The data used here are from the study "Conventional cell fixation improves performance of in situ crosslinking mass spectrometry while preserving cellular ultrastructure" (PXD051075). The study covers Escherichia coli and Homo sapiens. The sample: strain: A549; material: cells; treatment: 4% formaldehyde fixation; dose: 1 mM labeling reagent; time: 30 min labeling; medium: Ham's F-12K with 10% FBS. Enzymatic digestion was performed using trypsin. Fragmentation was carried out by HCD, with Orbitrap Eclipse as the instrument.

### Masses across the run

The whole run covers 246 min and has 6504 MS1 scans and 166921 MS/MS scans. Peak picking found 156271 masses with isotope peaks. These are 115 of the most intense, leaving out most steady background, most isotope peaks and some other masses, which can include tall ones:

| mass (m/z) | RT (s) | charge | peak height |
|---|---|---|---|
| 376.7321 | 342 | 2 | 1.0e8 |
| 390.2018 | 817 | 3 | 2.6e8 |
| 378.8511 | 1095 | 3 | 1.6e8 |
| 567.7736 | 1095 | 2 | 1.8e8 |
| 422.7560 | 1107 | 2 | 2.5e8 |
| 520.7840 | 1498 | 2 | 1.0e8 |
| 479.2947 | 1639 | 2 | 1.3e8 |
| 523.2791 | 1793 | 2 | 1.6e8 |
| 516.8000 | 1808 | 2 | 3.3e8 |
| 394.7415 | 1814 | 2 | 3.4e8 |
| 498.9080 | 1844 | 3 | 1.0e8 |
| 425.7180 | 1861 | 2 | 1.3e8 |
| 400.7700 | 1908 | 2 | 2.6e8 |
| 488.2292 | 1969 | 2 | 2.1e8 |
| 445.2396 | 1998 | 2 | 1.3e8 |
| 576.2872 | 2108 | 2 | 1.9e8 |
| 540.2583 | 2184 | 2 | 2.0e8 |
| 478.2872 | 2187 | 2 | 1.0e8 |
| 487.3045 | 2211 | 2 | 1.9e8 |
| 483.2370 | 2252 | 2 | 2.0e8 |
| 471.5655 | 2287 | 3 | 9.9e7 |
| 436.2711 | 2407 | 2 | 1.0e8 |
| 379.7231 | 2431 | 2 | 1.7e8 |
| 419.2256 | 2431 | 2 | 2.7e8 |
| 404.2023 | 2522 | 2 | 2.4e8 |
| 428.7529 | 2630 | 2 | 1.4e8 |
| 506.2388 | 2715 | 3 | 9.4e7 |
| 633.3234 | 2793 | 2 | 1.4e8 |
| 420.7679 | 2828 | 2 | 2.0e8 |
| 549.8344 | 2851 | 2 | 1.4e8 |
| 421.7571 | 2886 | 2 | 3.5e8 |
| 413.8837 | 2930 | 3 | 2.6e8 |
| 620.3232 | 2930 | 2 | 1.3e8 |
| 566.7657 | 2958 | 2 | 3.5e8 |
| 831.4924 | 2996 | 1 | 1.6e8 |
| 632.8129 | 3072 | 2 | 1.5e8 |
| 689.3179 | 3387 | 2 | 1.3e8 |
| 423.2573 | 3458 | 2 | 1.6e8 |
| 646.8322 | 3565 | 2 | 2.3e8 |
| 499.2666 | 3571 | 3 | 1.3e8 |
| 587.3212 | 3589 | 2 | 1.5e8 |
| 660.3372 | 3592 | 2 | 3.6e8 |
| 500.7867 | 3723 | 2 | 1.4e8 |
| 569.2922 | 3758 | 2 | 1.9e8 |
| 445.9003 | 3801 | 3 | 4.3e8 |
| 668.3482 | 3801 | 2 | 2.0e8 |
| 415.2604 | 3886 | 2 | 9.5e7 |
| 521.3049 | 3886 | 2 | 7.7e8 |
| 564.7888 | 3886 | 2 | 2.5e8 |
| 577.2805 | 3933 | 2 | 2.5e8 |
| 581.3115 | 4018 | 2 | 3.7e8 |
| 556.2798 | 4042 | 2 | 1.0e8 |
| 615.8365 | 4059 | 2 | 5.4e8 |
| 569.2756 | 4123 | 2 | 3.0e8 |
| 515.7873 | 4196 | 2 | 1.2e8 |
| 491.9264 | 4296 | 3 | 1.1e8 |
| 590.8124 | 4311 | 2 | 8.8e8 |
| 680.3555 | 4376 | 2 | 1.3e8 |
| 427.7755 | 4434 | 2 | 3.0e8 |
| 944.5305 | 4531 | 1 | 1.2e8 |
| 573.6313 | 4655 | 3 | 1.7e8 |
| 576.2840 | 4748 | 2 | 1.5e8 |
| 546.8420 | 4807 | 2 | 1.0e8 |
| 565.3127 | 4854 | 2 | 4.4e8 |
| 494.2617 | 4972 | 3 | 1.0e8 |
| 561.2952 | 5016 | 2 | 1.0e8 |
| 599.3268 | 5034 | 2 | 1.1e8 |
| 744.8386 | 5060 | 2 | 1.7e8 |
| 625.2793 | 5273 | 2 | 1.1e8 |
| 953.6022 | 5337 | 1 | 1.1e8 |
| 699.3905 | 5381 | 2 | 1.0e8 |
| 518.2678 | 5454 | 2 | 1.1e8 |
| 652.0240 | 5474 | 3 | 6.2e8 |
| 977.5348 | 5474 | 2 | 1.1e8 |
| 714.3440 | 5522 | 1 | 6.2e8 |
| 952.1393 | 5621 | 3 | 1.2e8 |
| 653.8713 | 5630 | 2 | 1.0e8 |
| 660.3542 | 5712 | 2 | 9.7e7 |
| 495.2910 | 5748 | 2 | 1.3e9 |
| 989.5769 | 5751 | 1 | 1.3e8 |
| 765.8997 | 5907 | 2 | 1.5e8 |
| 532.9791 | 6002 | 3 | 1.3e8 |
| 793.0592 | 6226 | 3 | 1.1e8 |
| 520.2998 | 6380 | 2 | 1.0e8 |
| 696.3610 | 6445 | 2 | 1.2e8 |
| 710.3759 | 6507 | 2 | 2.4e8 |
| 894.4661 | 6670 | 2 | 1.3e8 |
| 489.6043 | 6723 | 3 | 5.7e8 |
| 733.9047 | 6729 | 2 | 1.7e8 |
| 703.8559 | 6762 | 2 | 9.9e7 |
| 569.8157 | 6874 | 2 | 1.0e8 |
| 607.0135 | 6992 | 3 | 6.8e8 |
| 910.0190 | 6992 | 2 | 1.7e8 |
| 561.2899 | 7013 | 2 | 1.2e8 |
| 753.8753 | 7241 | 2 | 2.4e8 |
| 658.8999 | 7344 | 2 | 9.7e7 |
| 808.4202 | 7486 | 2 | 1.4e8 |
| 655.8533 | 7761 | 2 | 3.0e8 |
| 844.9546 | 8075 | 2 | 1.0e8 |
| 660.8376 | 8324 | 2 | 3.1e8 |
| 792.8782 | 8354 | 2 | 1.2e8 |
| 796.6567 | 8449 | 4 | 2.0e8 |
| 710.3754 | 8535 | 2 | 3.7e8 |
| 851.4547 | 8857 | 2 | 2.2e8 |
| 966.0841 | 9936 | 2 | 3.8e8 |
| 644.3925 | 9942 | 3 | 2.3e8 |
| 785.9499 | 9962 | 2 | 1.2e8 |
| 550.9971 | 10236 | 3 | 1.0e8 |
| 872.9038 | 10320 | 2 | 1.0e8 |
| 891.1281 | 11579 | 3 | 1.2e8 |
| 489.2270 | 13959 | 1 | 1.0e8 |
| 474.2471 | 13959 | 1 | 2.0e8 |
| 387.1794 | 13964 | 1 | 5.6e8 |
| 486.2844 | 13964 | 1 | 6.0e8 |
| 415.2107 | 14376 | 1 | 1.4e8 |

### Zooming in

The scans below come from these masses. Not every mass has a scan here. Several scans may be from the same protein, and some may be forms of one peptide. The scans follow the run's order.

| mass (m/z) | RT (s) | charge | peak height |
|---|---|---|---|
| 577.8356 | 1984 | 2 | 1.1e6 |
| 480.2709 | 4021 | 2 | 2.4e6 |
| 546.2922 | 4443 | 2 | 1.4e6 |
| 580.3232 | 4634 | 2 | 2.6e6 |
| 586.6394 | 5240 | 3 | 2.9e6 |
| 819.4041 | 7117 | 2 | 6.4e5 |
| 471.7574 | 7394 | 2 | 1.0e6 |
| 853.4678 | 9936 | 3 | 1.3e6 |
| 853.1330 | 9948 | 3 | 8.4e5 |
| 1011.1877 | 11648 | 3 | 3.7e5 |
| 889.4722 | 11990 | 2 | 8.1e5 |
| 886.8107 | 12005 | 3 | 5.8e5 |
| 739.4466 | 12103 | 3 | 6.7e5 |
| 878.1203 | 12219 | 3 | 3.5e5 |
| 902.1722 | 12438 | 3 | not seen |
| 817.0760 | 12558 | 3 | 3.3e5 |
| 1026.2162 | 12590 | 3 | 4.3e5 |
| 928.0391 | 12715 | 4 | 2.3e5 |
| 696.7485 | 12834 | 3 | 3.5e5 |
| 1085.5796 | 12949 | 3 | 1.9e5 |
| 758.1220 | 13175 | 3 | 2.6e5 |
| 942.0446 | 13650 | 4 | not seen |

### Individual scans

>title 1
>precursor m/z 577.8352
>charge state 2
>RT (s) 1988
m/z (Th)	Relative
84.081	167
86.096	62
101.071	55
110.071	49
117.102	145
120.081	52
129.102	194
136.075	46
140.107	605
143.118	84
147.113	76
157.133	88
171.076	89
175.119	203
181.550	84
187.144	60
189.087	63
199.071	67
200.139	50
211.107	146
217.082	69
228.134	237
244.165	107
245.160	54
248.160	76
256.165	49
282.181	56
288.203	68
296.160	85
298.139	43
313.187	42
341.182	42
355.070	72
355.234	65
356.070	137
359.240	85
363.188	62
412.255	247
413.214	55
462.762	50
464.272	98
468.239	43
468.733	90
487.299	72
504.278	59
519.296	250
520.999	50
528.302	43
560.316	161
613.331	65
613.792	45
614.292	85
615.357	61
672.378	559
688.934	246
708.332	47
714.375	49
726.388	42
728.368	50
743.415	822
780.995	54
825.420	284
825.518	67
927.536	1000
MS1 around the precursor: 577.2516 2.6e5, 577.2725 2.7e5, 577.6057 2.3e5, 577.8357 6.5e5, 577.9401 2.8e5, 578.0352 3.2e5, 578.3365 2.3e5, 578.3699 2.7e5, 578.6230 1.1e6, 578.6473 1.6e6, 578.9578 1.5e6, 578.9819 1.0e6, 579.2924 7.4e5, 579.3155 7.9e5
Fragment annotation: y1 +R at 175.119; y2 +L at 288.203; y3 +A at 359.240; y4 +Q at 487.299; y5 +Q at 615.357; y6 +G at 672.378; y7 +A at 743.415; y8 +K(prop) at 927.536; y8++ at 464.272; y9++ +Q at 528.302; b2 +VQ at 228.134; b3 +K(prop) at 412.255; y7-NH3 at 726.388; b2-NH3 at 211.107; a2 at 200.139; int(K(prop)A) at 256.165; int(QK(prop)) at 313.187; imm. L/I at 86.096; imm. Q at 101.071
Matches:
* VQK(prop)AGQQALR (strong)

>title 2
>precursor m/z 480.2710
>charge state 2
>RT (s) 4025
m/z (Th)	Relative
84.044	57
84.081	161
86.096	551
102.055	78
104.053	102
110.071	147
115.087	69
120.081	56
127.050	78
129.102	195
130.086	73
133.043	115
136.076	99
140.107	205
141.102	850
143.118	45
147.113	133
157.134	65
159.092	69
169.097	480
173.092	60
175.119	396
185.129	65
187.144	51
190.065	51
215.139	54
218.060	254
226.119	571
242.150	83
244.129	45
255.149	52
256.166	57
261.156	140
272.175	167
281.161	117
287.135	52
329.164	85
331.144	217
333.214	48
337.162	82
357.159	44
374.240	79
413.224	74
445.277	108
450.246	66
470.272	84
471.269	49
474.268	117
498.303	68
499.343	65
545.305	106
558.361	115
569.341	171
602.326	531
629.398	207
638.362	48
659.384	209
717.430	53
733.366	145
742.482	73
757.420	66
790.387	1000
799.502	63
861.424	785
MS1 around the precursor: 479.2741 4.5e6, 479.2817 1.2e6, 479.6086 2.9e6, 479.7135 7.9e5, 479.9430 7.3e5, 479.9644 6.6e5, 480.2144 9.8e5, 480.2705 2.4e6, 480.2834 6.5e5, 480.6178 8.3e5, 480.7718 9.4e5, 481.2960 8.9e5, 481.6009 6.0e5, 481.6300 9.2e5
Fragment annotation: y1 +K at 147.113; y2 +N at 261.156; y3 +L at 374.240; y4 +A at 445.277; y5 +L at 558.361; y6 +A at 629.398; y7 +L at 742.482; y8 +G at 799.502; b2 +C(cam)G at 218.060; b3 +L at 331.144; y1-H2O at 129.102; y1-NH3 at 130.086; y2-NH3 at 244.129; a1 at 133.043; a2 at 190.065; p-H2O++ at 471.269; int(GLA) at 242.150; int(ALA) at 256.166; imm. K-NH3 at 84.081; imm. L/I at 86.096
Matches:
* C(cam)GLALALNK (very strong)

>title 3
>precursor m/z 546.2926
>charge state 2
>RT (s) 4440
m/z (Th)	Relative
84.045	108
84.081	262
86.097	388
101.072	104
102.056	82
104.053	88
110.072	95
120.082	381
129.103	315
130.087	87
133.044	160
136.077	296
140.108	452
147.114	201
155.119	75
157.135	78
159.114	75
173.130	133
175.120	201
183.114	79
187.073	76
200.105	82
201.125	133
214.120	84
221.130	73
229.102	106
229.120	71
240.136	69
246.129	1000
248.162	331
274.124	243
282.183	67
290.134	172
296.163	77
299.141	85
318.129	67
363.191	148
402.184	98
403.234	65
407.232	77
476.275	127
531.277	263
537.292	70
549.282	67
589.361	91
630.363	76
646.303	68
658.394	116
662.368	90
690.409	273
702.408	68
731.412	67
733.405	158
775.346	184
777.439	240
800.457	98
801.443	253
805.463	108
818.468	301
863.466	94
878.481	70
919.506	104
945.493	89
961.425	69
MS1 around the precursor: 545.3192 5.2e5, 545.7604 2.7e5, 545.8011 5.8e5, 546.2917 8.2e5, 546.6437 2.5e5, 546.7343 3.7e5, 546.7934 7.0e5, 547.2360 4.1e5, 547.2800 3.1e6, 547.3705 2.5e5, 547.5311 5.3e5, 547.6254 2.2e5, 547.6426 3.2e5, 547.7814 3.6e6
Fragment annotation: y1 +K at 147.114; y2 +T at 248.162; y3 +D at 363.191; y4 +L at 476.275; y5 +L at 589.361; y6 +T at 690.409; y7 +Q at 818.468; b2 +C(cam)L at 274.124; b3 +Q at 402.184; y1-H2O at 129.103; y1-NH3 at 130.087; y7-H2O at 800.457; y7-NH3 at 801.443; a1 at 133.044; a2 at 246.129; p-H2O++ at 537.292; imm. Q-NH3 at 84.045; imm. K-NH3 at 84.081; imm. L/I at 86.097; imm. Q at 101.072
Matches:
* C(cam)LQTLLDTK (very strong)

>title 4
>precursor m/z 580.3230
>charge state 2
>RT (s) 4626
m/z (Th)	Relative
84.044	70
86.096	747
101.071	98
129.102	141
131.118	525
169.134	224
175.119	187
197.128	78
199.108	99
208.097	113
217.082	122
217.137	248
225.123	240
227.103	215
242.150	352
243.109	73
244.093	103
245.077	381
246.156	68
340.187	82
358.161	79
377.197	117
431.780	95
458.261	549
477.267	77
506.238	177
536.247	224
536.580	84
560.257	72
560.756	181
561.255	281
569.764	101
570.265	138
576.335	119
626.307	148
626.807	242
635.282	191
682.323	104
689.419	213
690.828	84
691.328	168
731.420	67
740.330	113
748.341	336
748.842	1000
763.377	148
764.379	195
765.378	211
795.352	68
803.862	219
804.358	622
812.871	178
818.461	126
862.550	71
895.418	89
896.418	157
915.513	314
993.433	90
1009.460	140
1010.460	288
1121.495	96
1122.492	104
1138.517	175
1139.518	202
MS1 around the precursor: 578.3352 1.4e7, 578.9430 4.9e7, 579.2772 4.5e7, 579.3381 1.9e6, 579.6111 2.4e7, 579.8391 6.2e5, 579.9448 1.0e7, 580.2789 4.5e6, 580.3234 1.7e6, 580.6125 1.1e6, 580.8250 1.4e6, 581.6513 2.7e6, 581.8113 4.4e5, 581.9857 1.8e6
Fragment annotation: y5 at 477.267; y6 +V at 576.335; y7 +I at 689.419; y8 +E at 818.461; y9 +P at 915.513; y9++ at 458.261; y1-H2O at 129.102; a2 at 217.137; imm. E-H2O at 84.044; imm. L/I at 86.096
Matches:
* LMPEIVATASK (very strong)
Probable second peptide in the scan: LQDEIQNMKEEMAR, 3+, precursor 578.94. Ions: y1 at 175.119; b2 at 242.150; y2 at 246.156; y3 at 377.197; y4 at 506.238; y5 at 635.282; y6 at 763.377

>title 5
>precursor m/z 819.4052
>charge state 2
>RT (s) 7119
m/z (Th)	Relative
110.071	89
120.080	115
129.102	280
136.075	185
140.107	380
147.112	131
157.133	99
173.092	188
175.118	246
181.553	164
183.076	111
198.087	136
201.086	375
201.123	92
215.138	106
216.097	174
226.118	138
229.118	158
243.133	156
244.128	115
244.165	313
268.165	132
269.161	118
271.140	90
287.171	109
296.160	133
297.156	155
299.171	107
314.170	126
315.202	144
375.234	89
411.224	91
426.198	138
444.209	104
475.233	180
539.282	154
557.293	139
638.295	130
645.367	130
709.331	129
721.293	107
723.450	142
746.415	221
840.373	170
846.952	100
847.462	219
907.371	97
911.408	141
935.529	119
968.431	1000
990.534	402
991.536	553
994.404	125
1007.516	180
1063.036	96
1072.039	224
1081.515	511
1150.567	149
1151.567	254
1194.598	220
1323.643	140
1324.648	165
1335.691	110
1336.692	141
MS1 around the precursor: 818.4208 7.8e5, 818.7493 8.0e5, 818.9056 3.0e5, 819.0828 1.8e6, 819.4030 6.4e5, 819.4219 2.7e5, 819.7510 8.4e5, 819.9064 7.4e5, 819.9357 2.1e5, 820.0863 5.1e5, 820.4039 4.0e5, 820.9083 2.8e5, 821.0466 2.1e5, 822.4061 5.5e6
Fragment annotation: y1 +K at 147.112; y2 +P at 244.165; y3 +A at 315.202; y4 +C(cam) at 475.233; y5 +Y at 638.295; y6 +A at 709.331; y7 +M at 840.373; y8 +A at 911.408; y9 +G at 968.431; y10 +L at 1081.515; y11 +L at 1194.598; y12 +E at 1323.643; b3 +AGS at 216.097; b5 +VE at 444.209; b6 +L at 557.293; y1-H2O at 129.102; b3-H2O at 198.087; b4-H2O at 297.156; b5-H2O at 426.198; b6-H2O at 539.282; int(GSV-H2O) at 226.118; int(GSV) at 244.128; imm. Y at 136.075; y12 13C at 1324.648
Matches:
* AGSVELLGAMAYC(cam)APK (very strong)

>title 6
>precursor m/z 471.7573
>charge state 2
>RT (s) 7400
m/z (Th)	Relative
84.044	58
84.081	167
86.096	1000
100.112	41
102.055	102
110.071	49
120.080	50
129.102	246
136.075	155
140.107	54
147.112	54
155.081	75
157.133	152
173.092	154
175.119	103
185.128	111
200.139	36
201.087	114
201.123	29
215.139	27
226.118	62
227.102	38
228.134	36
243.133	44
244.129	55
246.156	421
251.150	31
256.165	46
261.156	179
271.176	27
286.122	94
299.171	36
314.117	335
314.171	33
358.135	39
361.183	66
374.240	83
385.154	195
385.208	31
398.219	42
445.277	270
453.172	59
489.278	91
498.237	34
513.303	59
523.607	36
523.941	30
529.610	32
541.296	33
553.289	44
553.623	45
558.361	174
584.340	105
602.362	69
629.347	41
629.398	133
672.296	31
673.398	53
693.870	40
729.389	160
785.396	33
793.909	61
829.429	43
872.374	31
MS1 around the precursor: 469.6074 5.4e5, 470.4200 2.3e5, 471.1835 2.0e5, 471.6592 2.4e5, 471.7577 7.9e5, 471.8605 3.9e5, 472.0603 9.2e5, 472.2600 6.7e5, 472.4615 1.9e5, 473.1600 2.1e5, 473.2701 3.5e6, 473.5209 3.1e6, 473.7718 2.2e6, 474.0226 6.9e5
Relative to scan 2, the neutral mass is about 17.03 Da lighter. Recurring here: scan 2's y1, y2, y3, y4, y5 and y6. Moved by the same mass: that scan's b3 to 314.117.
Fragment annotation: y1 +K at 147.112; y2 +N at 261.156; y3 +L at 374.240; y4 +A at 445.277; y5 +L at 558.361; y6 +A at 629.398; b3 +C(pyrocam)GL at 314.117; b4 +A at 385.154; b5 +L at 498.237; y1-H2O at 129.102; y2-NH3 at 244.129; a3 at 286.122; int(LA-CO) at 157.133; int(LA) at 185.128; int(LN-CO) at 200.139; int(LN) at 228.134; int(ALA) at 256.165; int(ALN) at 299.171; imm. K-NH3 at 84.081; imm. L/I at 86.096
Matches:
* C(pyrocam)GLALALNK (moderate)

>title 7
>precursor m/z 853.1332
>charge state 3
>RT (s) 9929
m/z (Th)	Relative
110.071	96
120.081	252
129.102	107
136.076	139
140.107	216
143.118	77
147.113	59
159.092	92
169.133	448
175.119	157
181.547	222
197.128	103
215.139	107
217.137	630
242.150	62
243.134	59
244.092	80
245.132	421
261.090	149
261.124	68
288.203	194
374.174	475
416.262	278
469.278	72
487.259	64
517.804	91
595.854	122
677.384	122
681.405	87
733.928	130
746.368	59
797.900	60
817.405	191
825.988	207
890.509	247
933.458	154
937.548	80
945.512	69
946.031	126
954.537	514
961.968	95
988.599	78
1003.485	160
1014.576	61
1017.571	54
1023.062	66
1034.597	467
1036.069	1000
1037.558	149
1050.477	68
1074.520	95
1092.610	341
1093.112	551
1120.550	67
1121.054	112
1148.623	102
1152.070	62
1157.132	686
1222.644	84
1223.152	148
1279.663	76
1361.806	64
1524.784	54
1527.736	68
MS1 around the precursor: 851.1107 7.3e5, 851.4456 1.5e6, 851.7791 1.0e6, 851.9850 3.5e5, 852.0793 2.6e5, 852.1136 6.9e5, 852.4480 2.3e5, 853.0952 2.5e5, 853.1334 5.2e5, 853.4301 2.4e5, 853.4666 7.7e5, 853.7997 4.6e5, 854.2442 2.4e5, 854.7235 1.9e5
Fragment annotation: y1 +R at 175.119; y4 +ALG at 416.262; y9 at 937.548; y9++ at 469.278; y10 +P at 1034.597; y10++ at 517.804; y11++ +R at 595.854; y12++ +Y at 677.384; y13++ +L at 733.928; y14++ +K(prop) at 825.988; y15++ +E at 890.509; y16++ +Q at 954.537; y17++ +Y at 1036.069; y18++ +I at 1092.610; y19++ +E at 1157.132; y20++ +M at 1222.644; b2 +LM at 245.132; b3 +E at 374.174; b4 +I at 487.259; y10-NH3 at 1017.571; y16-NH3++ at 946.031; y19-NH3++ at 1148.623; b8-NH3 at 1074.520; a2 at 217.137; int(PV-CO) at 169.133; int(PV) at 197.128; int(EI-CO) at 215.139; int(ALG) at 242.150; int(EI) at 243.134; int(ME) at 261.090; imm. Y at 136.076; y18++ 13C at 1093.112; y20++ 13C at 1223.152
Matches:
* LMEIYQEK(prop)LYRPPPVLDALGR (strong)

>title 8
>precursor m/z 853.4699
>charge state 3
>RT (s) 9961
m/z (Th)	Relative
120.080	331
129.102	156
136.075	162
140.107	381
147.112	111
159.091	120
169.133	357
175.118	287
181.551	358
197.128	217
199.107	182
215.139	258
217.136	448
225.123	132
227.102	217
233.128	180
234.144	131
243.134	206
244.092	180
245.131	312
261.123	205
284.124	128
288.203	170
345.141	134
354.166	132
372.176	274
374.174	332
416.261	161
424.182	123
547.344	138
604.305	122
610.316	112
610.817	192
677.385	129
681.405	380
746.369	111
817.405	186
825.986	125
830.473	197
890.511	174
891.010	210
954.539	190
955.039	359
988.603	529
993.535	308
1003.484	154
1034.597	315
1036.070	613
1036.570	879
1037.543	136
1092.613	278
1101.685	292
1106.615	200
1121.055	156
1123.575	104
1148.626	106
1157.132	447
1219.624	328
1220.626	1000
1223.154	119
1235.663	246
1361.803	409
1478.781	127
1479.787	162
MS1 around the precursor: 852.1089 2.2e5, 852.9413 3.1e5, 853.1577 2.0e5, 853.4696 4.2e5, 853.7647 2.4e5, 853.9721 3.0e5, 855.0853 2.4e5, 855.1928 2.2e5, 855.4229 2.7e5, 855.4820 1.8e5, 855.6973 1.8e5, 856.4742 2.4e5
Fragment annotation: y1 +R at 175.118; y4 +ALG at 416.261; y10 at 1034.597; y12++ +YR at 677.385; y14++ +K(prop)L at 825.986; y15++ +E at 890.511; y16++ +Q at 954.539; y17++ +Y at 1036.070; y18++ +I at 1092.613; y19++ +E at 1157.132; b2 +LM at 245.131; b3 +E at 374.174; y19-NH3++ at 1148.626; a2 at 217.136; imm. Y at 136.075; y15++ 13C at 891.010; y16++ 13C at 955.039; y17++ 13C at 1036.570
Matches:
* LMEIYQEK(prop)LYRPPPVLDALGR at M+1 (strong)

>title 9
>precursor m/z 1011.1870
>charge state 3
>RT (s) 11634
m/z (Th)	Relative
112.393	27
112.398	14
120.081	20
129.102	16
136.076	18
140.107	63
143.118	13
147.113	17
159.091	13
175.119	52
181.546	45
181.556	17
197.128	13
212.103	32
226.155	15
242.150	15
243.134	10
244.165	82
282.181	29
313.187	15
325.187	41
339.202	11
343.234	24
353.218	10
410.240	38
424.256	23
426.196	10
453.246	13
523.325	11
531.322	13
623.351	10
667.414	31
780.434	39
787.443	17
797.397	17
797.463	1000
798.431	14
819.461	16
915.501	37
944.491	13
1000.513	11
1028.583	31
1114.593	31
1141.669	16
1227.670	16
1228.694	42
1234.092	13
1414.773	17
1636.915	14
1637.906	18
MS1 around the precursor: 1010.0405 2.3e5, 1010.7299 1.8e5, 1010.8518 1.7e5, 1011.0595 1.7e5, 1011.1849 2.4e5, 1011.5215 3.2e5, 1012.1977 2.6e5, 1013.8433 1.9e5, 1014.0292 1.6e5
Fragment annotation: y1 +K at 147.113; y2 +P at 244.165; y3 +V at 343.234; y6 +PNI at 667.414; y10 at 1114.593; y11 +L at 1227.670; y14 +PK(prop)Q at 1636.915; b9 at 798.431; b11 +MA at 1000.513; y1-H2O at 129.102; y2-H2O at 226.155; b5-H2O at 426.196; imm. Y at 136.076; y14 13C at 1637.906
Matches:
* AGSVELLGAMAYC(cam)APK(prop)QLSSC(cam)LPNIVPK at M+1 (weak)

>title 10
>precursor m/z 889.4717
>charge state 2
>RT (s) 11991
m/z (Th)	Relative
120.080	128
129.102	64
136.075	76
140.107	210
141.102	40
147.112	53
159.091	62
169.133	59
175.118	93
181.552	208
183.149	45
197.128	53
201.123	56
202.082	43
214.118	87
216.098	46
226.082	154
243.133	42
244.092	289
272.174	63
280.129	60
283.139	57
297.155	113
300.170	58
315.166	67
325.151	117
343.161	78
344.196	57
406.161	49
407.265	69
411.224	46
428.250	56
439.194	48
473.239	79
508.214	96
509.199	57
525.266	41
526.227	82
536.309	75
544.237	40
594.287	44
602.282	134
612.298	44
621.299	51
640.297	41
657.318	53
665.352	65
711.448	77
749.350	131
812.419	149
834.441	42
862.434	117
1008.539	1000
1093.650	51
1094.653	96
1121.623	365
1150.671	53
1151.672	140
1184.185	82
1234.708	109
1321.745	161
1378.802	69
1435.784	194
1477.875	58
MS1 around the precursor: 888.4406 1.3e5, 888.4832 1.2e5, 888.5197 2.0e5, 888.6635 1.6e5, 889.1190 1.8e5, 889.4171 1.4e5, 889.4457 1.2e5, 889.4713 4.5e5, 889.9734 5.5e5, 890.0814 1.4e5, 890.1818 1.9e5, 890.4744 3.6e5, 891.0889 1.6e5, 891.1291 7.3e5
Fragment annotation: y1 +K at 147.112; y3 +FL at 407.265; y4 +E at 536.309; y5 +E at 665.352; y6 +F at 812.419; y8 +PV at 1008.539; y9 +L at 1121.623; y10 +L at 1234.708; y11 +S at 1321.745; y12 +N at 1435.784; b2 +EN at 244.092; b3 +V at 343.161; b5 +NS at 544.237; b6 +L at 657.318; y1-H2O at 129.102; b2-H2O at 226.082; b3-H2O at 325.151; b4-H2O at 439.194; b5-H2O at 526.227; b6-NH3 at 640.297; a2 at 216.098; a3 at 315.166; int(PV-CO) at 169.133; int(PV) at 197.128; int(SL) at 201.123; int(NS) at 202.082; int(NV) at 214.118; int(PVF) at 344.196; int(FEE) at 406.161; int(NSLL) at 428.250; int(PVFE) at 473.239; int(PVFEE) at 602.282; int(PVFEEF) at 749.350; imm. F at 120.080
Matches:
* ENVNSLLPVFEEFLK (very strong)

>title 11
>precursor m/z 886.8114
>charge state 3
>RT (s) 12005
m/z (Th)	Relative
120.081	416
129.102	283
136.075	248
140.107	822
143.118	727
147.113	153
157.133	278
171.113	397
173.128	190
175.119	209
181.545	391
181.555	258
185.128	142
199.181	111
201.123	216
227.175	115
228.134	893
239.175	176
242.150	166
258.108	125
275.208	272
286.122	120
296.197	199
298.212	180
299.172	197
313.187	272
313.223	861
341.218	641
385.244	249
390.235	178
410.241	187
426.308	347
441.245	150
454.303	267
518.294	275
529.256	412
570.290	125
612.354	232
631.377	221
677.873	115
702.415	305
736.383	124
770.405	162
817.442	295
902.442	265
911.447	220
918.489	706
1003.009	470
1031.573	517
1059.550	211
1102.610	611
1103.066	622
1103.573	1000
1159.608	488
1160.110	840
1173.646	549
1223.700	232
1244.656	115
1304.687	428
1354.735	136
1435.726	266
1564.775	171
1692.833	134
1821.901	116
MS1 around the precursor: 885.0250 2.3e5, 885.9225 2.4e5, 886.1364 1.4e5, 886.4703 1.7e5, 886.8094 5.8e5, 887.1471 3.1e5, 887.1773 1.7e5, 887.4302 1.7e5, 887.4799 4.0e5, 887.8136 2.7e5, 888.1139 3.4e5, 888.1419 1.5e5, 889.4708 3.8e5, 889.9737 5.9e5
Fragment annotation: y1 +K at 147.113; y2 +K at 275.208; y3 +D at 390.235; y4 +Q at 518.294; y5 +I at 631.377; y6 +A at 702.415; y7 +D at 817.442; y8 +T at 918.489; y9 +L at 1031.573; y10 +A at 1102.610; y11 +A at 1173.646; y12 +M at 1304.687; y13 +M at 1435.726; y14 +E at 1564.775; y15 +Q at 1692.833; y17++ +K(prop)Q at 1003.009; y18++ +L at 1059.550; y19++ +S at 1103.066; y20++ +L at 1159.608; y22++ +GI at 1244.656; b2 +GL at 171.113; b3 +G at 228.134; b4 +I at 341.218; b5 +L at 454.303; b11 at 1223.700; b11++ at 612.354; b12 +M at 1354.735; b12++ at 677.873; y1-H2O at 129.102; y16-NH3++ at 902.442; b14-NH3++ at 770.405; a2 at 143.118; a4 at 313.223; a5 at 426.308; int(AL-CO) at 157.133; int(LS-CO) at 173.128; int(AL) at 185.128; int(IL-CO) at 199.181; int(LS) at 201.123; int(IL) at 227.175; int(IQ) at 242.150; int(QE) at 258.108; int(LK(prop)) at 298.212; int(K(prop)Q) at 313.187; int(SLK(prop)) at 385.244; int(K(prop)QQ) at 441.245; int(K(prop)QQE) at 570.290; y19++ 13C at 1103.573; y20++ 13C at 1160.110
Matches:
* GLGILSLK(prop)QQEMMAALTDAIQDKK (moderate)

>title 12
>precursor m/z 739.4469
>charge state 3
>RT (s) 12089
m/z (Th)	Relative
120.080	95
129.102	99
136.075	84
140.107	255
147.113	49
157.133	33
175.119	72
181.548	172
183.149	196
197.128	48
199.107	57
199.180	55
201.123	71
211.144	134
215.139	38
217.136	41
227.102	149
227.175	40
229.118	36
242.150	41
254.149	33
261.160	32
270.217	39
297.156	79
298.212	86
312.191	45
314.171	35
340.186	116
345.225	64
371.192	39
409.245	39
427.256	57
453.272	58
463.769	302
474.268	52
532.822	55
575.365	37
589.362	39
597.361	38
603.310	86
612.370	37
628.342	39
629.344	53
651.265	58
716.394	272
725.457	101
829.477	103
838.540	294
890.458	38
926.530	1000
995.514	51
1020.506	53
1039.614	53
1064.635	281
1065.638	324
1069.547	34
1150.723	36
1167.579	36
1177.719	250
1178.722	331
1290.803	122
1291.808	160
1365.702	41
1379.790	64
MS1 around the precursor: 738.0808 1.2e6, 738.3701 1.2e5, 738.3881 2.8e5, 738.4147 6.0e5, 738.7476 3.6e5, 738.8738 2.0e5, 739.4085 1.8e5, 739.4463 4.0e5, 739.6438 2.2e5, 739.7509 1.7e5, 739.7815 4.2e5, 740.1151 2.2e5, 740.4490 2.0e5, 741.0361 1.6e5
Fragment annotation: y1 +R at 175.119; y3 +GL at 345.225; y4 +E at 474.268; y5 +E at 603.310; y6 +L at 716.394; y7 +I at 829.477; y8 +P at 926.530; y8++ at 463.769; y9 +I at 1039.614; b2 +K(prop)L at 298.212; b5 +GEK at 612.370; b6 +I at 725.457; b7 +L at 838.540; b9 +PE at 1064.635; b9++ at 532.822; b10 +I at 1177.719; b10++ at 589.362; b11 +I at 1290.803; a1 at 157.133; a2 at 270.217; int(LP-CO) at 183.149; int(PE-CO) at 199.107; int(IL-CO) at 199.180; int(LP) at 211.144; int(PE) at 227.102; int(IL) at 227.175; int(LPE) at 340.186; int(ILPE) at 453.272; b9 13C at 1065.638; b10 13C at 1178.722; b11 13C at 1291.808
Matches:
* K(prop)LGEKILPEIIPILEEGLR (weak)
* KLGEK(prop)ILPEIIPILEEGLR (very weak)

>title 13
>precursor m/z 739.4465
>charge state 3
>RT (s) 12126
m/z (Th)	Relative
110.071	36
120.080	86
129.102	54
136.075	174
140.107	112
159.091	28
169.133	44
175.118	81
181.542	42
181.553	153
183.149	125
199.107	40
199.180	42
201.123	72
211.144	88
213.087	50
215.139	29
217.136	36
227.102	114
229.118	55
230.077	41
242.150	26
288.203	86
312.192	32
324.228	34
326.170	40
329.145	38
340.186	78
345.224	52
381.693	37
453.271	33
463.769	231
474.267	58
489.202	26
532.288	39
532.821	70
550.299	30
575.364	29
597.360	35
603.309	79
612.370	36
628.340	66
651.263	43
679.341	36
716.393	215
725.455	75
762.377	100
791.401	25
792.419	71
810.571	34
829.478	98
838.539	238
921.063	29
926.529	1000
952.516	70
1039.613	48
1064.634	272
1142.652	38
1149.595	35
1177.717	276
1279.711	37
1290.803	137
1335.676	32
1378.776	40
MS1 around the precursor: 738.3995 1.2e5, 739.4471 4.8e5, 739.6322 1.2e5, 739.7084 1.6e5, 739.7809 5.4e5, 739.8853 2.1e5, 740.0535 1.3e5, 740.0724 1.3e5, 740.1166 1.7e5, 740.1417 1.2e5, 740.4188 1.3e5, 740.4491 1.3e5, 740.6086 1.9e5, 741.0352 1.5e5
Fragment annotation: y1 +R at 175.118; y2 +L at 288.203; y3 +G at 345.224; y4 +E at 474.267; y5 +E at 603.309; y6 +L at 716.393; y7 +I at 829.478; y8 +P at 926.529; y8++ at 463.769; y9 +I at 1039.613; b5 at 612.370; b6 +I at 725.455; b7 +L at 838.539; b9 +PE at 1064.634; b9++ at 532.821; b10 +I at 1177.717; b11 +I at 1290.803; int(LP-CO) at 183.149; int(PE-CO) at 199.107; int(LP) at 211.144; int(PE) at 227.102; int(ILP) at 324.228; int(LPE) at 340.186; int(ILPE) at 453.271
Matches:
* KLGEK(prop)ILPEIIPILEEGLR (strong)

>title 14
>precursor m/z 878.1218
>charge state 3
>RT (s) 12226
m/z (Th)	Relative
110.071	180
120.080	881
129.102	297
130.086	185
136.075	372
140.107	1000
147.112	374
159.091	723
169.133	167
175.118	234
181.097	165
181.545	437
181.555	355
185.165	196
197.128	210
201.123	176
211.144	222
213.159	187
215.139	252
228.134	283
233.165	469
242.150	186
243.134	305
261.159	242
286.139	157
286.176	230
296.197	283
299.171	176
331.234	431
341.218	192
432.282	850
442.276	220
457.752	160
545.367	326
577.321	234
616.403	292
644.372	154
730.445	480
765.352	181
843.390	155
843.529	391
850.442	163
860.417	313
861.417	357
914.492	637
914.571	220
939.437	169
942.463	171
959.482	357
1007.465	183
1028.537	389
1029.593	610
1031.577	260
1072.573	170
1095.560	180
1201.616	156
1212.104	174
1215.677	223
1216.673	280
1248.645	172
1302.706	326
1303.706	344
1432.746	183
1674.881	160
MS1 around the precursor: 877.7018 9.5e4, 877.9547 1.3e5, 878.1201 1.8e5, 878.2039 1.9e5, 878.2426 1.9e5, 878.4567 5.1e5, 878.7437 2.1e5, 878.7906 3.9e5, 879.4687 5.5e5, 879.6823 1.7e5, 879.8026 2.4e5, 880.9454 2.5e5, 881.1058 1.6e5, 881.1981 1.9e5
Fragment annotation: y1 +K at 147.112; y2 +K(prop) at 331.234; y3 +T at 432.282; y4 +I at 545.367; y5 +A at 616.403; y6 +N at 730.445; y7 +L at 843.529; y8 +A at 914.571; y9 +D at 1029.593; y10 +W at 1215.677; y11 +S at 1302.706; b2 +LF at 261.159; b8 at 860.417; b9 +V at 959.482; b10 +L at 1072.573; b11 +E at 1201.616; y1-H2O at 129.102; y1-NH3 at 130.086; b8-NH3 at 843.390; b9-NH3 at 942.463; a2 at 233.165; int(PV-CO) at 169.133; int(VL-CO) at 185.165; int(PV) at 197.128; int(VL) at 213.159; int(IT) at 215.139; int(LN) at 228.134; int(LE) at 243.134; int(TK(prop)) at 286.176; int(PVV) at 296.197; int(ALN) at 299.171; imm. F at 120.080; imm. W at 159.091; y10 13C at 1216.673; y11 13C at 1303.706
Matches:
* LFNDSSPVVLEESWDALNAITK(prop)K (strong)

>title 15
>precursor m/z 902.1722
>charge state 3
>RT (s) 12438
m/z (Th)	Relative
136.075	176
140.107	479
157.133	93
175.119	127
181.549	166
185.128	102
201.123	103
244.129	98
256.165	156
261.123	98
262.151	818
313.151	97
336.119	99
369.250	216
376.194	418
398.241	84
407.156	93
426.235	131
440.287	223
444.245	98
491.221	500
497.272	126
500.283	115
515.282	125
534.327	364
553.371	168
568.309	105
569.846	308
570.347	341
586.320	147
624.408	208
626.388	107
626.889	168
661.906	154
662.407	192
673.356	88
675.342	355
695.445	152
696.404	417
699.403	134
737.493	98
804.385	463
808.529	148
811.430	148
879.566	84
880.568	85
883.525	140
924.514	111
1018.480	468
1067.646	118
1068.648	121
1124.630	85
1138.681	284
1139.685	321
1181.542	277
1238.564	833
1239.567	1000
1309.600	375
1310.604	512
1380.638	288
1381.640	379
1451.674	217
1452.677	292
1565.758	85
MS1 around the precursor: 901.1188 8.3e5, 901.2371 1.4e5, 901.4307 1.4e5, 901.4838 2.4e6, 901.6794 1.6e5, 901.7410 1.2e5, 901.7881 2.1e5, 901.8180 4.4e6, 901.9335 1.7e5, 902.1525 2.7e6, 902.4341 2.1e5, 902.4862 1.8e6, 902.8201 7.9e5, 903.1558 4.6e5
Fragment annotation: y1 +R at 175.119; y4 +PEV at 500.283; y6 +PV at 696.404; y7 +D at 811.430; y8 +L at 924.514; y10 +SL at 1124.630; b6 at 673.356; a2 at 201.123; imm. Y at 136.075
Matches:
* DLAPYLPSVTPGLK(prop)ASLLDPVPEVR at M+1 (weak)

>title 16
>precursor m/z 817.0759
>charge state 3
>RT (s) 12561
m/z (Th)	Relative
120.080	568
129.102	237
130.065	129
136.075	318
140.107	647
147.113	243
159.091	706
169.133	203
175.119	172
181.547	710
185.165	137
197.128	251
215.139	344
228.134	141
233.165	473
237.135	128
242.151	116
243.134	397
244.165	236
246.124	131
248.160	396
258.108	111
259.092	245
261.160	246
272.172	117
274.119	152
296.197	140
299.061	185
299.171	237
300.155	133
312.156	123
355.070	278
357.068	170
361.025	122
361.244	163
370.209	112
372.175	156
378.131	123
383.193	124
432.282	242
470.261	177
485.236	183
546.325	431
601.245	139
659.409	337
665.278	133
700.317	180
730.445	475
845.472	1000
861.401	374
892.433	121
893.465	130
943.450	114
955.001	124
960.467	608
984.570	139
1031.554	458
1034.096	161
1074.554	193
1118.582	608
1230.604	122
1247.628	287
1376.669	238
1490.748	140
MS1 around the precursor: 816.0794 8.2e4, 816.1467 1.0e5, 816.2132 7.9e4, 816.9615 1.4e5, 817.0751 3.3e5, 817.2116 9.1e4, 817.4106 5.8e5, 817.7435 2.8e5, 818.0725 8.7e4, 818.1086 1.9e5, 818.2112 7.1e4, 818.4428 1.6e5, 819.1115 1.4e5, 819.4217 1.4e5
Fragment annotation: y1 +K at 147.113; y2 +T at 248.160; y3 +I at 361.244; y4 +A at 432.282; y5 +N at 546.325; y6 +L at 659.409; y7 +A at 730.445; y8 +D at 845.472; y9 +W at 1031.554; y10 +S at 1118.582; y11 +E at 1247.628; y12 +E at 1376.669; b2 +LF at 261.160; b6 at 665.278; b8 +PV at 861.401; b9 +V at 960.467; y1-H2O at 129.102; y11-NH3 at 1230.604; a2 at 233.165; int(PV-CO) at 169.133; int(PV) at 197.128; int(IT) at 215.139; int(LN) at 228.134; int(LE) at 243.134; int(SW-CO) at 246.124; int(EE) at 259.092; int(SW) at 274.119; int(PVV) at 296.197; int(ALN) at 299.171; int(DAL) at 300.155; int(ALNA) at 370.209; int(LEE) at 372.175; int(FN(deam)D) at 378.131; imm. F at 120.080; imm. W at 159.091
Matches:
* LFN(deam)DSSPVVLEESWDALNAITK (strong)

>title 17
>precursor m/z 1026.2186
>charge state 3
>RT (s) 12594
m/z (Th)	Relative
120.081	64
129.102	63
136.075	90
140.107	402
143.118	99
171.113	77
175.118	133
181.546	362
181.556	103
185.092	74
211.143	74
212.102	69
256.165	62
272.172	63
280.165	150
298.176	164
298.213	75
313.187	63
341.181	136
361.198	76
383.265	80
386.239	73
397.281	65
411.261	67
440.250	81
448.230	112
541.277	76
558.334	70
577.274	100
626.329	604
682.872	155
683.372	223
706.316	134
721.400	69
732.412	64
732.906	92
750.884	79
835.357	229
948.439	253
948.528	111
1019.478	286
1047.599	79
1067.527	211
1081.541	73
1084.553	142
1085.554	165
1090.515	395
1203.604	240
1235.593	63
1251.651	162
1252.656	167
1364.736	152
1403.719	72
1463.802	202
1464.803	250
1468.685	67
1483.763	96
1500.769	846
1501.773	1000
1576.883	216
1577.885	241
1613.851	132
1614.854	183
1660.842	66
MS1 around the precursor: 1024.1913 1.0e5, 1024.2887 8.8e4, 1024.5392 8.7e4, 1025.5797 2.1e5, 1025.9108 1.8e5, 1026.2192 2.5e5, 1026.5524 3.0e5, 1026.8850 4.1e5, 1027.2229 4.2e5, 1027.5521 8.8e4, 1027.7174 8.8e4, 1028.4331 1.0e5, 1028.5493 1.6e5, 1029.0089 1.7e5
Fragment annotation: y1 +R at 175.118; y2 +W at 361.198; y3 +S at 448.230; y4 +E at 577.274; y5 +E at 706.316; y6 +E at 835.357; y7 +L at 948.439; y8 +A at 1019.478; y9 +A at 1090.515; y10 +L at 1203.604; y12 +SL at 1403.719; y13 +P at 1500.769; y13++ at 750.884; y14 +L at 1613.851; b2 +AV at 171.113; b11 at 1067.527; b12 +K(prop) at 1251.651; b12++ at 626.329; b13 +L at 1364.736; b13++ at 682.872; b14 +V at 1463.802; b15 +L at 1576.883; a2 at 143.118; int(PS) at 185.092; int(LP) at 211.143; int(LAA) at 256.165; int(LPS-H2O) at 280.165; int(LPS) at 298.176; int(K(prop)L) at 298.213; int(VK(prop)L) at 397.281; int(LPSL) at 411.261; b13++ 13C at 683.372; b12 13C at 1252.656; b14 13C at 1464.803; y13 13C at 1501.773; b15 13C at 1577.885; y14 13C at 1614.854
Matches:
* AVMSNLSAHGVK(prop)LVLPSLLAALEEESWR (strong)

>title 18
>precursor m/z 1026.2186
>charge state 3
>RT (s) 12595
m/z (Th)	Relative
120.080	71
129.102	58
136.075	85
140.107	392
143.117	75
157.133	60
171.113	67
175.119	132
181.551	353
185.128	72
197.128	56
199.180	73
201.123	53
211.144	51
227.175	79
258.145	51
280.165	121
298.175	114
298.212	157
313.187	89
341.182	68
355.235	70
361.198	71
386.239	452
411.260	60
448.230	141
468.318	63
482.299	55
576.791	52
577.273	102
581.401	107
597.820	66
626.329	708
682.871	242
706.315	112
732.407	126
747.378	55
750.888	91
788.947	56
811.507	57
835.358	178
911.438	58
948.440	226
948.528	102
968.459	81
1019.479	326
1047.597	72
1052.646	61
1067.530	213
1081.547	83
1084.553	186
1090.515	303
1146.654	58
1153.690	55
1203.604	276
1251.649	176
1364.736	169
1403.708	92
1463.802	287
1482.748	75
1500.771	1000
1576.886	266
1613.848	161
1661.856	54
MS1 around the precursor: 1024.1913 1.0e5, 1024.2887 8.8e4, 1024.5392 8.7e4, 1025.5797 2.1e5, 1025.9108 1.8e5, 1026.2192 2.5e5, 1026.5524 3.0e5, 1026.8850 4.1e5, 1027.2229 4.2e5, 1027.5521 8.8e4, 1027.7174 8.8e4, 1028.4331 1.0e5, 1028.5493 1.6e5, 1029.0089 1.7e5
The same precursor as scan 17 and at about the same time. Shared peaks include that scan's y7, y8, y9, y10, y12, y13, y13++ and y14.
Fragment annotation: y1 +R at 175.119; y2 +W at 361.198; y3 +S at 448.230; y4 +E at 577.273; y5 +E at 706.315; y6 +E at 835.358; y7 +L at 948.440; y8 +A at 1019.479; y9 +A at 1090.515; y10 +L at 1203.604; y12 +SL at 1403.708; y13 +P at 1500.771; y13++ at 750.888; y14 +L at 1613.848; b2 +AV at 171.113; b9 at 911.438; b10 +G at 968.459; b11 +V at 1067.530; b12 +K(prop) at 1251.649; b12++ at 626.329; b13 +L at 1364.736; b13++ at 682.871; b14 +V at 1463.802; b14++ at 732.407; b15 +L at 1576.886; b15++ at 788.947; y13-H2O at 1482.748; a2 at 143.117; int(LA-CO) at 157.133; int(LA) at 185.128; int(LL-CO) at 199.180; int(LS) at 201.123; int(LP) at 211.144; int(LL) at 227.175; int(LPS-H2O) at 280.165; int(LPS) at 298.175; int(K(prop)L) at 298.212; int(LPSL) at 411.260; int(PSLLA) at 482.299
Matches:
* AVMSNLSAHGVK(prop)LVLPSLLAALEEESWR (strong)

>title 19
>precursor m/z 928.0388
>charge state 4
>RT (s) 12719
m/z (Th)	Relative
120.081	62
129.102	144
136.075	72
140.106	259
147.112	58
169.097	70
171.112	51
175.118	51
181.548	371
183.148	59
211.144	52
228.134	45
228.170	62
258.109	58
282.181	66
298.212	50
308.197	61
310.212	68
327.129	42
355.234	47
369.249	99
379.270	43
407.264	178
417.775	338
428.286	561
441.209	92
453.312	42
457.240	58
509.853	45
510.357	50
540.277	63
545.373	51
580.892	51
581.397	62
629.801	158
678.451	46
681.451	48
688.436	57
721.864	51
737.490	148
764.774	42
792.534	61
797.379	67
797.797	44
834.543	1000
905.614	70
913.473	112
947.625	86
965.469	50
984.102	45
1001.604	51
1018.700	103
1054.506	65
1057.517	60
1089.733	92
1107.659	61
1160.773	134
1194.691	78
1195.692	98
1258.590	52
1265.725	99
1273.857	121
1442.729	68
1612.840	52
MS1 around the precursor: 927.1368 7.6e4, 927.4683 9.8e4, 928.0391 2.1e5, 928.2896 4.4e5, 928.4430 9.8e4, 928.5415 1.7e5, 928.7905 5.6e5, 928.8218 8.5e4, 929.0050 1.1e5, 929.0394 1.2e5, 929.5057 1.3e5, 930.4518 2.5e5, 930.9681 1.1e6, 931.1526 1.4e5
Fragment annotation: y1 +K at 147.112; y4 +PAI at 428.286; y7 +PLV at 737.490; y7++ at 369.249; y8 +P at 834.543; y8++ at 417.775; y9 +L at 947.625; y10 +C(cam) at 1107.659; y11 +S at 1194.691; y12 +A at 1265.725; b2 +VK at 228.170; b7 at 792.534; b8 +L at 905.614; b8++ at 453.312; b9 +I at 1018.700; b9++ at 509.853; b10 +A at 1089.733; b10++ at 545.373; b11 +A at 1160.773; b11++ at 580.892; b12 +L at 1273.857; y1-H2O at 129.102; b2-NH3 at 211.144; b3-NH3 at 308.197; int(PA) at 169.097; int(VA) at 171.112; int(QV) at 228.134; int(QE) at 258.109; int(PAI) at 282.181; int(K(prop)L) at 298.212; int(PIV) at 310.212; int(VAK(prop)) at 355.234; int(PPLV) at 407.264; int(PSQQ) at 441.209; int(PSQQV) at 540.277; int(PIVAK(prop)L) at 678.451; b9++ 13C at 510.357; b11++ 13C at 581.397; y11 13C at 1195.692
Matches:
* VKPIVAK(prop)LIAALSTPSQQVQESVASC(cam)LPPLVPAIK (weak)

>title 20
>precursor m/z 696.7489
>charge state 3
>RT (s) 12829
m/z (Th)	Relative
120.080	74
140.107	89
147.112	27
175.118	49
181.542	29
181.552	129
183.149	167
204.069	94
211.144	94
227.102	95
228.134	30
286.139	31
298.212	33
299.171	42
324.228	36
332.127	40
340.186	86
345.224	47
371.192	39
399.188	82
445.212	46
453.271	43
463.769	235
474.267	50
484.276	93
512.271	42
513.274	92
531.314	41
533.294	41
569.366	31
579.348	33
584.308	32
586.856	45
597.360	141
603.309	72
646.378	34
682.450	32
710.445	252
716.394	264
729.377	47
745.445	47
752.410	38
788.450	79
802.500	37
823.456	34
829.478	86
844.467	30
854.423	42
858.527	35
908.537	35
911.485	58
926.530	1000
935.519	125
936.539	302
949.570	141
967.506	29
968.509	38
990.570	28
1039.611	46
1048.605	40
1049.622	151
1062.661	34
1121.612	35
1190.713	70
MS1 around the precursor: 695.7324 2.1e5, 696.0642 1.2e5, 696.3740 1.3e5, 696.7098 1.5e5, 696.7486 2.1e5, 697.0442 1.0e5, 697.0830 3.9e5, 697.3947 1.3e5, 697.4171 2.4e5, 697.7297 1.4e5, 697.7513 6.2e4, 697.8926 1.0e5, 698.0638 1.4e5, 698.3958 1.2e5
Relative to scan 13, the neutral mass is about 128.09 Da lighter. Shared peaks include scan 13's y3, y4, y5, y6, y7, y8, y8++ and y9. Moved by the same mass: that scan's b5 to 484.276 (b4 here), b6 to 597.360 (b5 here), b7 to 710.445 (b6 here), b9 to 936.539 (b8 here), b10 to 1049.622 (b9 here).
Fragment annotation: y1 +R at 175.118; y3 +GL at 345.224; y4 +E at 474.267; y5 +E at 603.309; y6 +L at 716.394; y7 +I at 829.478; y8 +P at 926.530; y8++ at 463.769; y9 +I at 1039.611; b4 at 484.276; b5 +I at 597.360; b6 +L at 710.445; b8 +PE at 936.539; b9 +I at 1049.622; b5-H2O at 579.348; a5 at 569.366; a6 at 682.450; int(LP-CO) at 183.149; int(LP) at 211.144; int(PE) at 227.102; int(K(prop)I) at 298.212; int(ILP) at 324.228; int(LPE) at 340.186; int(GEK(prop)) at 371.192; int(ILPE) at 453.271
Matches:
* LGEK(prop)ILPEIIPILEEGLR (moderate)

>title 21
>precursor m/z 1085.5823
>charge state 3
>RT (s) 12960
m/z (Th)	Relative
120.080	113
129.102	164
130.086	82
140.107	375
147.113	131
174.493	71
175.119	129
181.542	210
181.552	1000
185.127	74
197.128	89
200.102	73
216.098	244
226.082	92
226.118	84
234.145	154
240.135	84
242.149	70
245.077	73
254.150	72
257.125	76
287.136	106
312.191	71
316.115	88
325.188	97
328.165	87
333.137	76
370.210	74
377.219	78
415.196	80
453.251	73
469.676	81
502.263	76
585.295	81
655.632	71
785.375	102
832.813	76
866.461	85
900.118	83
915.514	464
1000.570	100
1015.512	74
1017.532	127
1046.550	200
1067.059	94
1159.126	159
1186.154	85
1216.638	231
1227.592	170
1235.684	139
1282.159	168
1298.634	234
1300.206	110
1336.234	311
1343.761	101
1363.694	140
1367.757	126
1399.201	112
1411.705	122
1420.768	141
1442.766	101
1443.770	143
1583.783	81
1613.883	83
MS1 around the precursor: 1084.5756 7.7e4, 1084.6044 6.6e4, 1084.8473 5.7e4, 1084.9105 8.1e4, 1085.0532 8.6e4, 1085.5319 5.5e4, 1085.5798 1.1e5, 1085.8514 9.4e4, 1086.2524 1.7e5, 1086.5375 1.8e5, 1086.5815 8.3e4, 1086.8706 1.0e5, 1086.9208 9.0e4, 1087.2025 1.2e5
Fragment annotation: y1 +K at 147.113; y2 +S at 234.145; y9 at 915.514; y10 +M at 1046.550; y12 +K(prop)L at 1343.761; y22++ at 1186.154; y23++ +V at 1235.684; y24++ +E at 1300.206; y27++ +GLA at 1420.768; b3 +SGA at 216.098; b4 +A at 287.136; b5 +Q at 415.196; b7 +GL at 585.295; b9 +AE at 785.375; y1-H2O at 129.102; y1-NH3 at 130.086; int(GAA) at 200.102; int(GLA) at 242.149; int(AQG) at 257.125; int(AQGL) at 370.210
Matches:
* SGAAQGLAEVMAGLGVEKLEK(prop)LMPEIVATASK (very weak)

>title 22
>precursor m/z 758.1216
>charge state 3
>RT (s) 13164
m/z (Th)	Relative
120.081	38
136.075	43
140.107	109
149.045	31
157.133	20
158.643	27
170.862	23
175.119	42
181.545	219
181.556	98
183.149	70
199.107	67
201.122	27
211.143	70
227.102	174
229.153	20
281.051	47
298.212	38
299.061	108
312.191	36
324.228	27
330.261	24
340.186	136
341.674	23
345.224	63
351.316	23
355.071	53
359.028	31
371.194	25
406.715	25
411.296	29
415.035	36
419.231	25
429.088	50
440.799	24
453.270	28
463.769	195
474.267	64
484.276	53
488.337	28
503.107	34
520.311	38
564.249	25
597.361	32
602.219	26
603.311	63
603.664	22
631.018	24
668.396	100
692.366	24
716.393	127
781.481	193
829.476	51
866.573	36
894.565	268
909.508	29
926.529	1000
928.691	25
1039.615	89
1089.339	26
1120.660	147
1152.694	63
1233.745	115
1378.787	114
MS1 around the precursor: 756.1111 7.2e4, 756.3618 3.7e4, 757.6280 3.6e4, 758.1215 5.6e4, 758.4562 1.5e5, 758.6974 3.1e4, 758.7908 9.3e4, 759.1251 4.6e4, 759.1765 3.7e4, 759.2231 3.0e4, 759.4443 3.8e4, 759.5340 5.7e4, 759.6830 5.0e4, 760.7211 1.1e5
Against scan 13, the neutral mass is about 56.03 Da heavier. Shared peaks include that scan's y3, y4, y5, y6, y7, y8, y8++ and y9. Shifted by that mass: that scan's b5 to 668.396, b6 to 781.481, b7 to 894.565, b9 to 1120.660, b10 to 1233.745.
Fragment annotation: y1 +R at 175.119; y3 +GL at 345.224; y4 +E at 474.267; y5 +E at 603.311; y6 +L at 716.393; y7 +I at 829.476; y8 +P at 926.529; y8++ at 463.769; y9 +I at 1039.615; y9++ at 520.311; y10 +I at 1152.694; y12 +PE at 1378.787; b2 +K(prop)L at 298.212; b4 +GE at 484.276; b5 +K(prop) at 668.396; b6 +I at 781.481; b7 +L at 894.565; b9 +PE at 1120.660; b10 +I at 1233.745; y8-NH3 at 909.508; a1 at 157.133; a7 at 866.573; int(LP-CO) at 183.149; int(PE-CO) at 199.107; int(LP) at 211.143; int(PE) at 227.102; int(ILP) at 324.228; int(LPE) at 340.186; int(GEK(prop)) at 371.194; int(K(prop)IL) at 411.296; int(ILPE) at 453.270
Matches:
* K(prop)LGEK(prop)ILPEIIPILEEGLR (moderate)
* (prop)-KLGEK(prop)ILPEIIPILEEGLR (very weak)

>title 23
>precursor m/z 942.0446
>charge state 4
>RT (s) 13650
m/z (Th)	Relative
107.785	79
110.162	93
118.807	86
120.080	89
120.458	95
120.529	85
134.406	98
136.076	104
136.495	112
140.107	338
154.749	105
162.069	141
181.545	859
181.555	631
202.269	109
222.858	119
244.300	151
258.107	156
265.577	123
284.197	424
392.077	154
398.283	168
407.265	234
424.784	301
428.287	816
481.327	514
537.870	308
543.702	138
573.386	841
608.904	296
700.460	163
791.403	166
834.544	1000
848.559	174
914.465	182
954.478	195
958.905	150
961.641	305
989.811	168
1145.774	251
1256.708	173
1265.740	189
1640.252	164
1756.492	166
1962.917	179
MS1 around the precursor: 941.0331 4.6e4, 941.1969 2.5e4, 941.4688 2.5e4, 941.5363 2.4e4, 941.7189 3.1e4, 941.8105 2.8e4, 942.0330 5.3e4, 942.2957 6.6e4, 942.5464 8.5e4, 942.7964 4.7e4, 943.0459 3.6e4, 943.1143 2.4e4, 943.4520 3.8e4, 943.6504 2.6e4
Fragment annotation: y4 at 428.287; y8 at 834.544; y12 at 1265.740; b2 +VK(prop) at 284.197; b7 at 848.559; b7++ at 424.784; b8 +L at 961.641; b8++ at 481.327; b9++ +I at 537.870; b10 +A at 1145.774; b10++ at 573.386; b11++ +A at 608.904; int(QE) at 258.107; int(PPLV) at 407.265
Matches:
* VK(prop)PIVAK(prop)LIAALSTPSQQVQESVASC(cam)LPPLVPAIK (very weak)

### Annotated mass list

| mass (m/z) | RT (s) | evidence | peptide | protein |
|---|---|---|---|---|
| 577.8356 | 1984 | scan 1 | VQK(prop)AGQQALR | GCN1 |
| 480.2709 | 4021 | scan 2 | C(cam)GLALALNK | GCN1 |
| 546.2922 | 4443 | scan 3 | C(cam)LQTLLDTK | GCN1 |
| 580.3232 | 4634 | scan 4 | LMPEIVATASK | GCN1 |
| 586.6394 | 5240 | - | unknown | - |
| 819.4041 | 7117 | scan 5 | AGSVELLGAMAYC(cam)APK | GCN1 |
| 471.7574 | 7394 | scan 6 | C(pyrocam)GLALALNK (uncertain) | GCN1, if the peptide is right |
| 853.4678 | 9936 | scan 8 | LMEIYQEK(prop)LYRPPPVLDALGR at M+1 | GCN1 |
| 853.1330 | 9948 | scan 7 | LMEIYQEK(prop)LYRPPPVLDALGR | GCN1 |
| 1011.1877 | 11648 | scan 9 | AGSVELLGAMAYC(cam)APK(prop)QLSSC(cam)LPNIVPK at M+1 (only a guess) | GCN1, if the peptide is right |
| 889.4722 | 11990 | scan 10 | ENVNSLLPVFEEFLK | GCN1 |
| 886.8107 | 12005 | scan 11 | GLGILSLK(prop)QQEMMAALTDAIQDKK (uncertain) | GCN1, if the peptide is right |
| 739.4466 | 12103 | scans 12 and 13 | KLGEK(prop)ILPEIIPILEEGLR | GCN1 |
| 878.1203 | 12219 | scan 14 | LFNDSSPVVLEESWDALNAITK(prop)K | GCN1 |
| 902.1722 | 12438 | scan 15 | DLAPYLPSVTPGLK(prop)ASLLDPVPEVR at M+1 (only a guess) | GCN1, if the peptide is right |
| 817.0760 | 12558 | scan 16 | LFN(deam)DSSPVVLEESWDALNAITK | GCN1 |
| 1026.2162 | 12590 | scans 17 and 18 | AVMSNLSAHGVK(prop)LVLPSLLAALEEESWR | GCN1 |
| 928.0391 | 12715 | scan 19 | VKPIVAK(prop)LIAALSTPSQQVQESVASC(cam)LPPLVPAIK (only a guess) | GCN1, if the peptide is right |
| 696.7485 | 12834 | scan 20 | LGEK(prop)ILPEIIPILEEGLR (uncertain) | GCN1, if the peptide is right |
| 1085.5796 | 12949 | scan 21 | SGAAQGLAEVMAGLGVEKLEK(prop)LMPEIVATASK (only a guess) | GCN1, if the peptide is right |
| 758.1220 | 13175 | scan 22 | K(prop)LGEK(prop)ILPEIIPILEEGLR (site uncertain) | GCN1 |
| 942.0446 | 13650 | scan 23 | VK(prop)PIVAK(prop)LIAALSTPSQQVQESVASC(cam)LPPLVPAIK (only a guess) | GCN1, if the peptide is right |

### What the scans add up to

- Scans 1, 2, 3, 4, 5, 7, 8, 10, 12, 13, 14, 16, 17, 18 and 22: 11 peptides of Stalled ribosome sensor GCN1 (GCN1, Q92616). These scans cover residues 1201-1221, 1235-1243, 1290-1304, 1485-1512, 1515-1530, 1554-1563, 1595-1603, 1735-1745, 1955-1973 and 2200-2222 of its 2671 residues. Scans 6, 9, 11, 15, 19, 20, 21 and 23 may belong here too.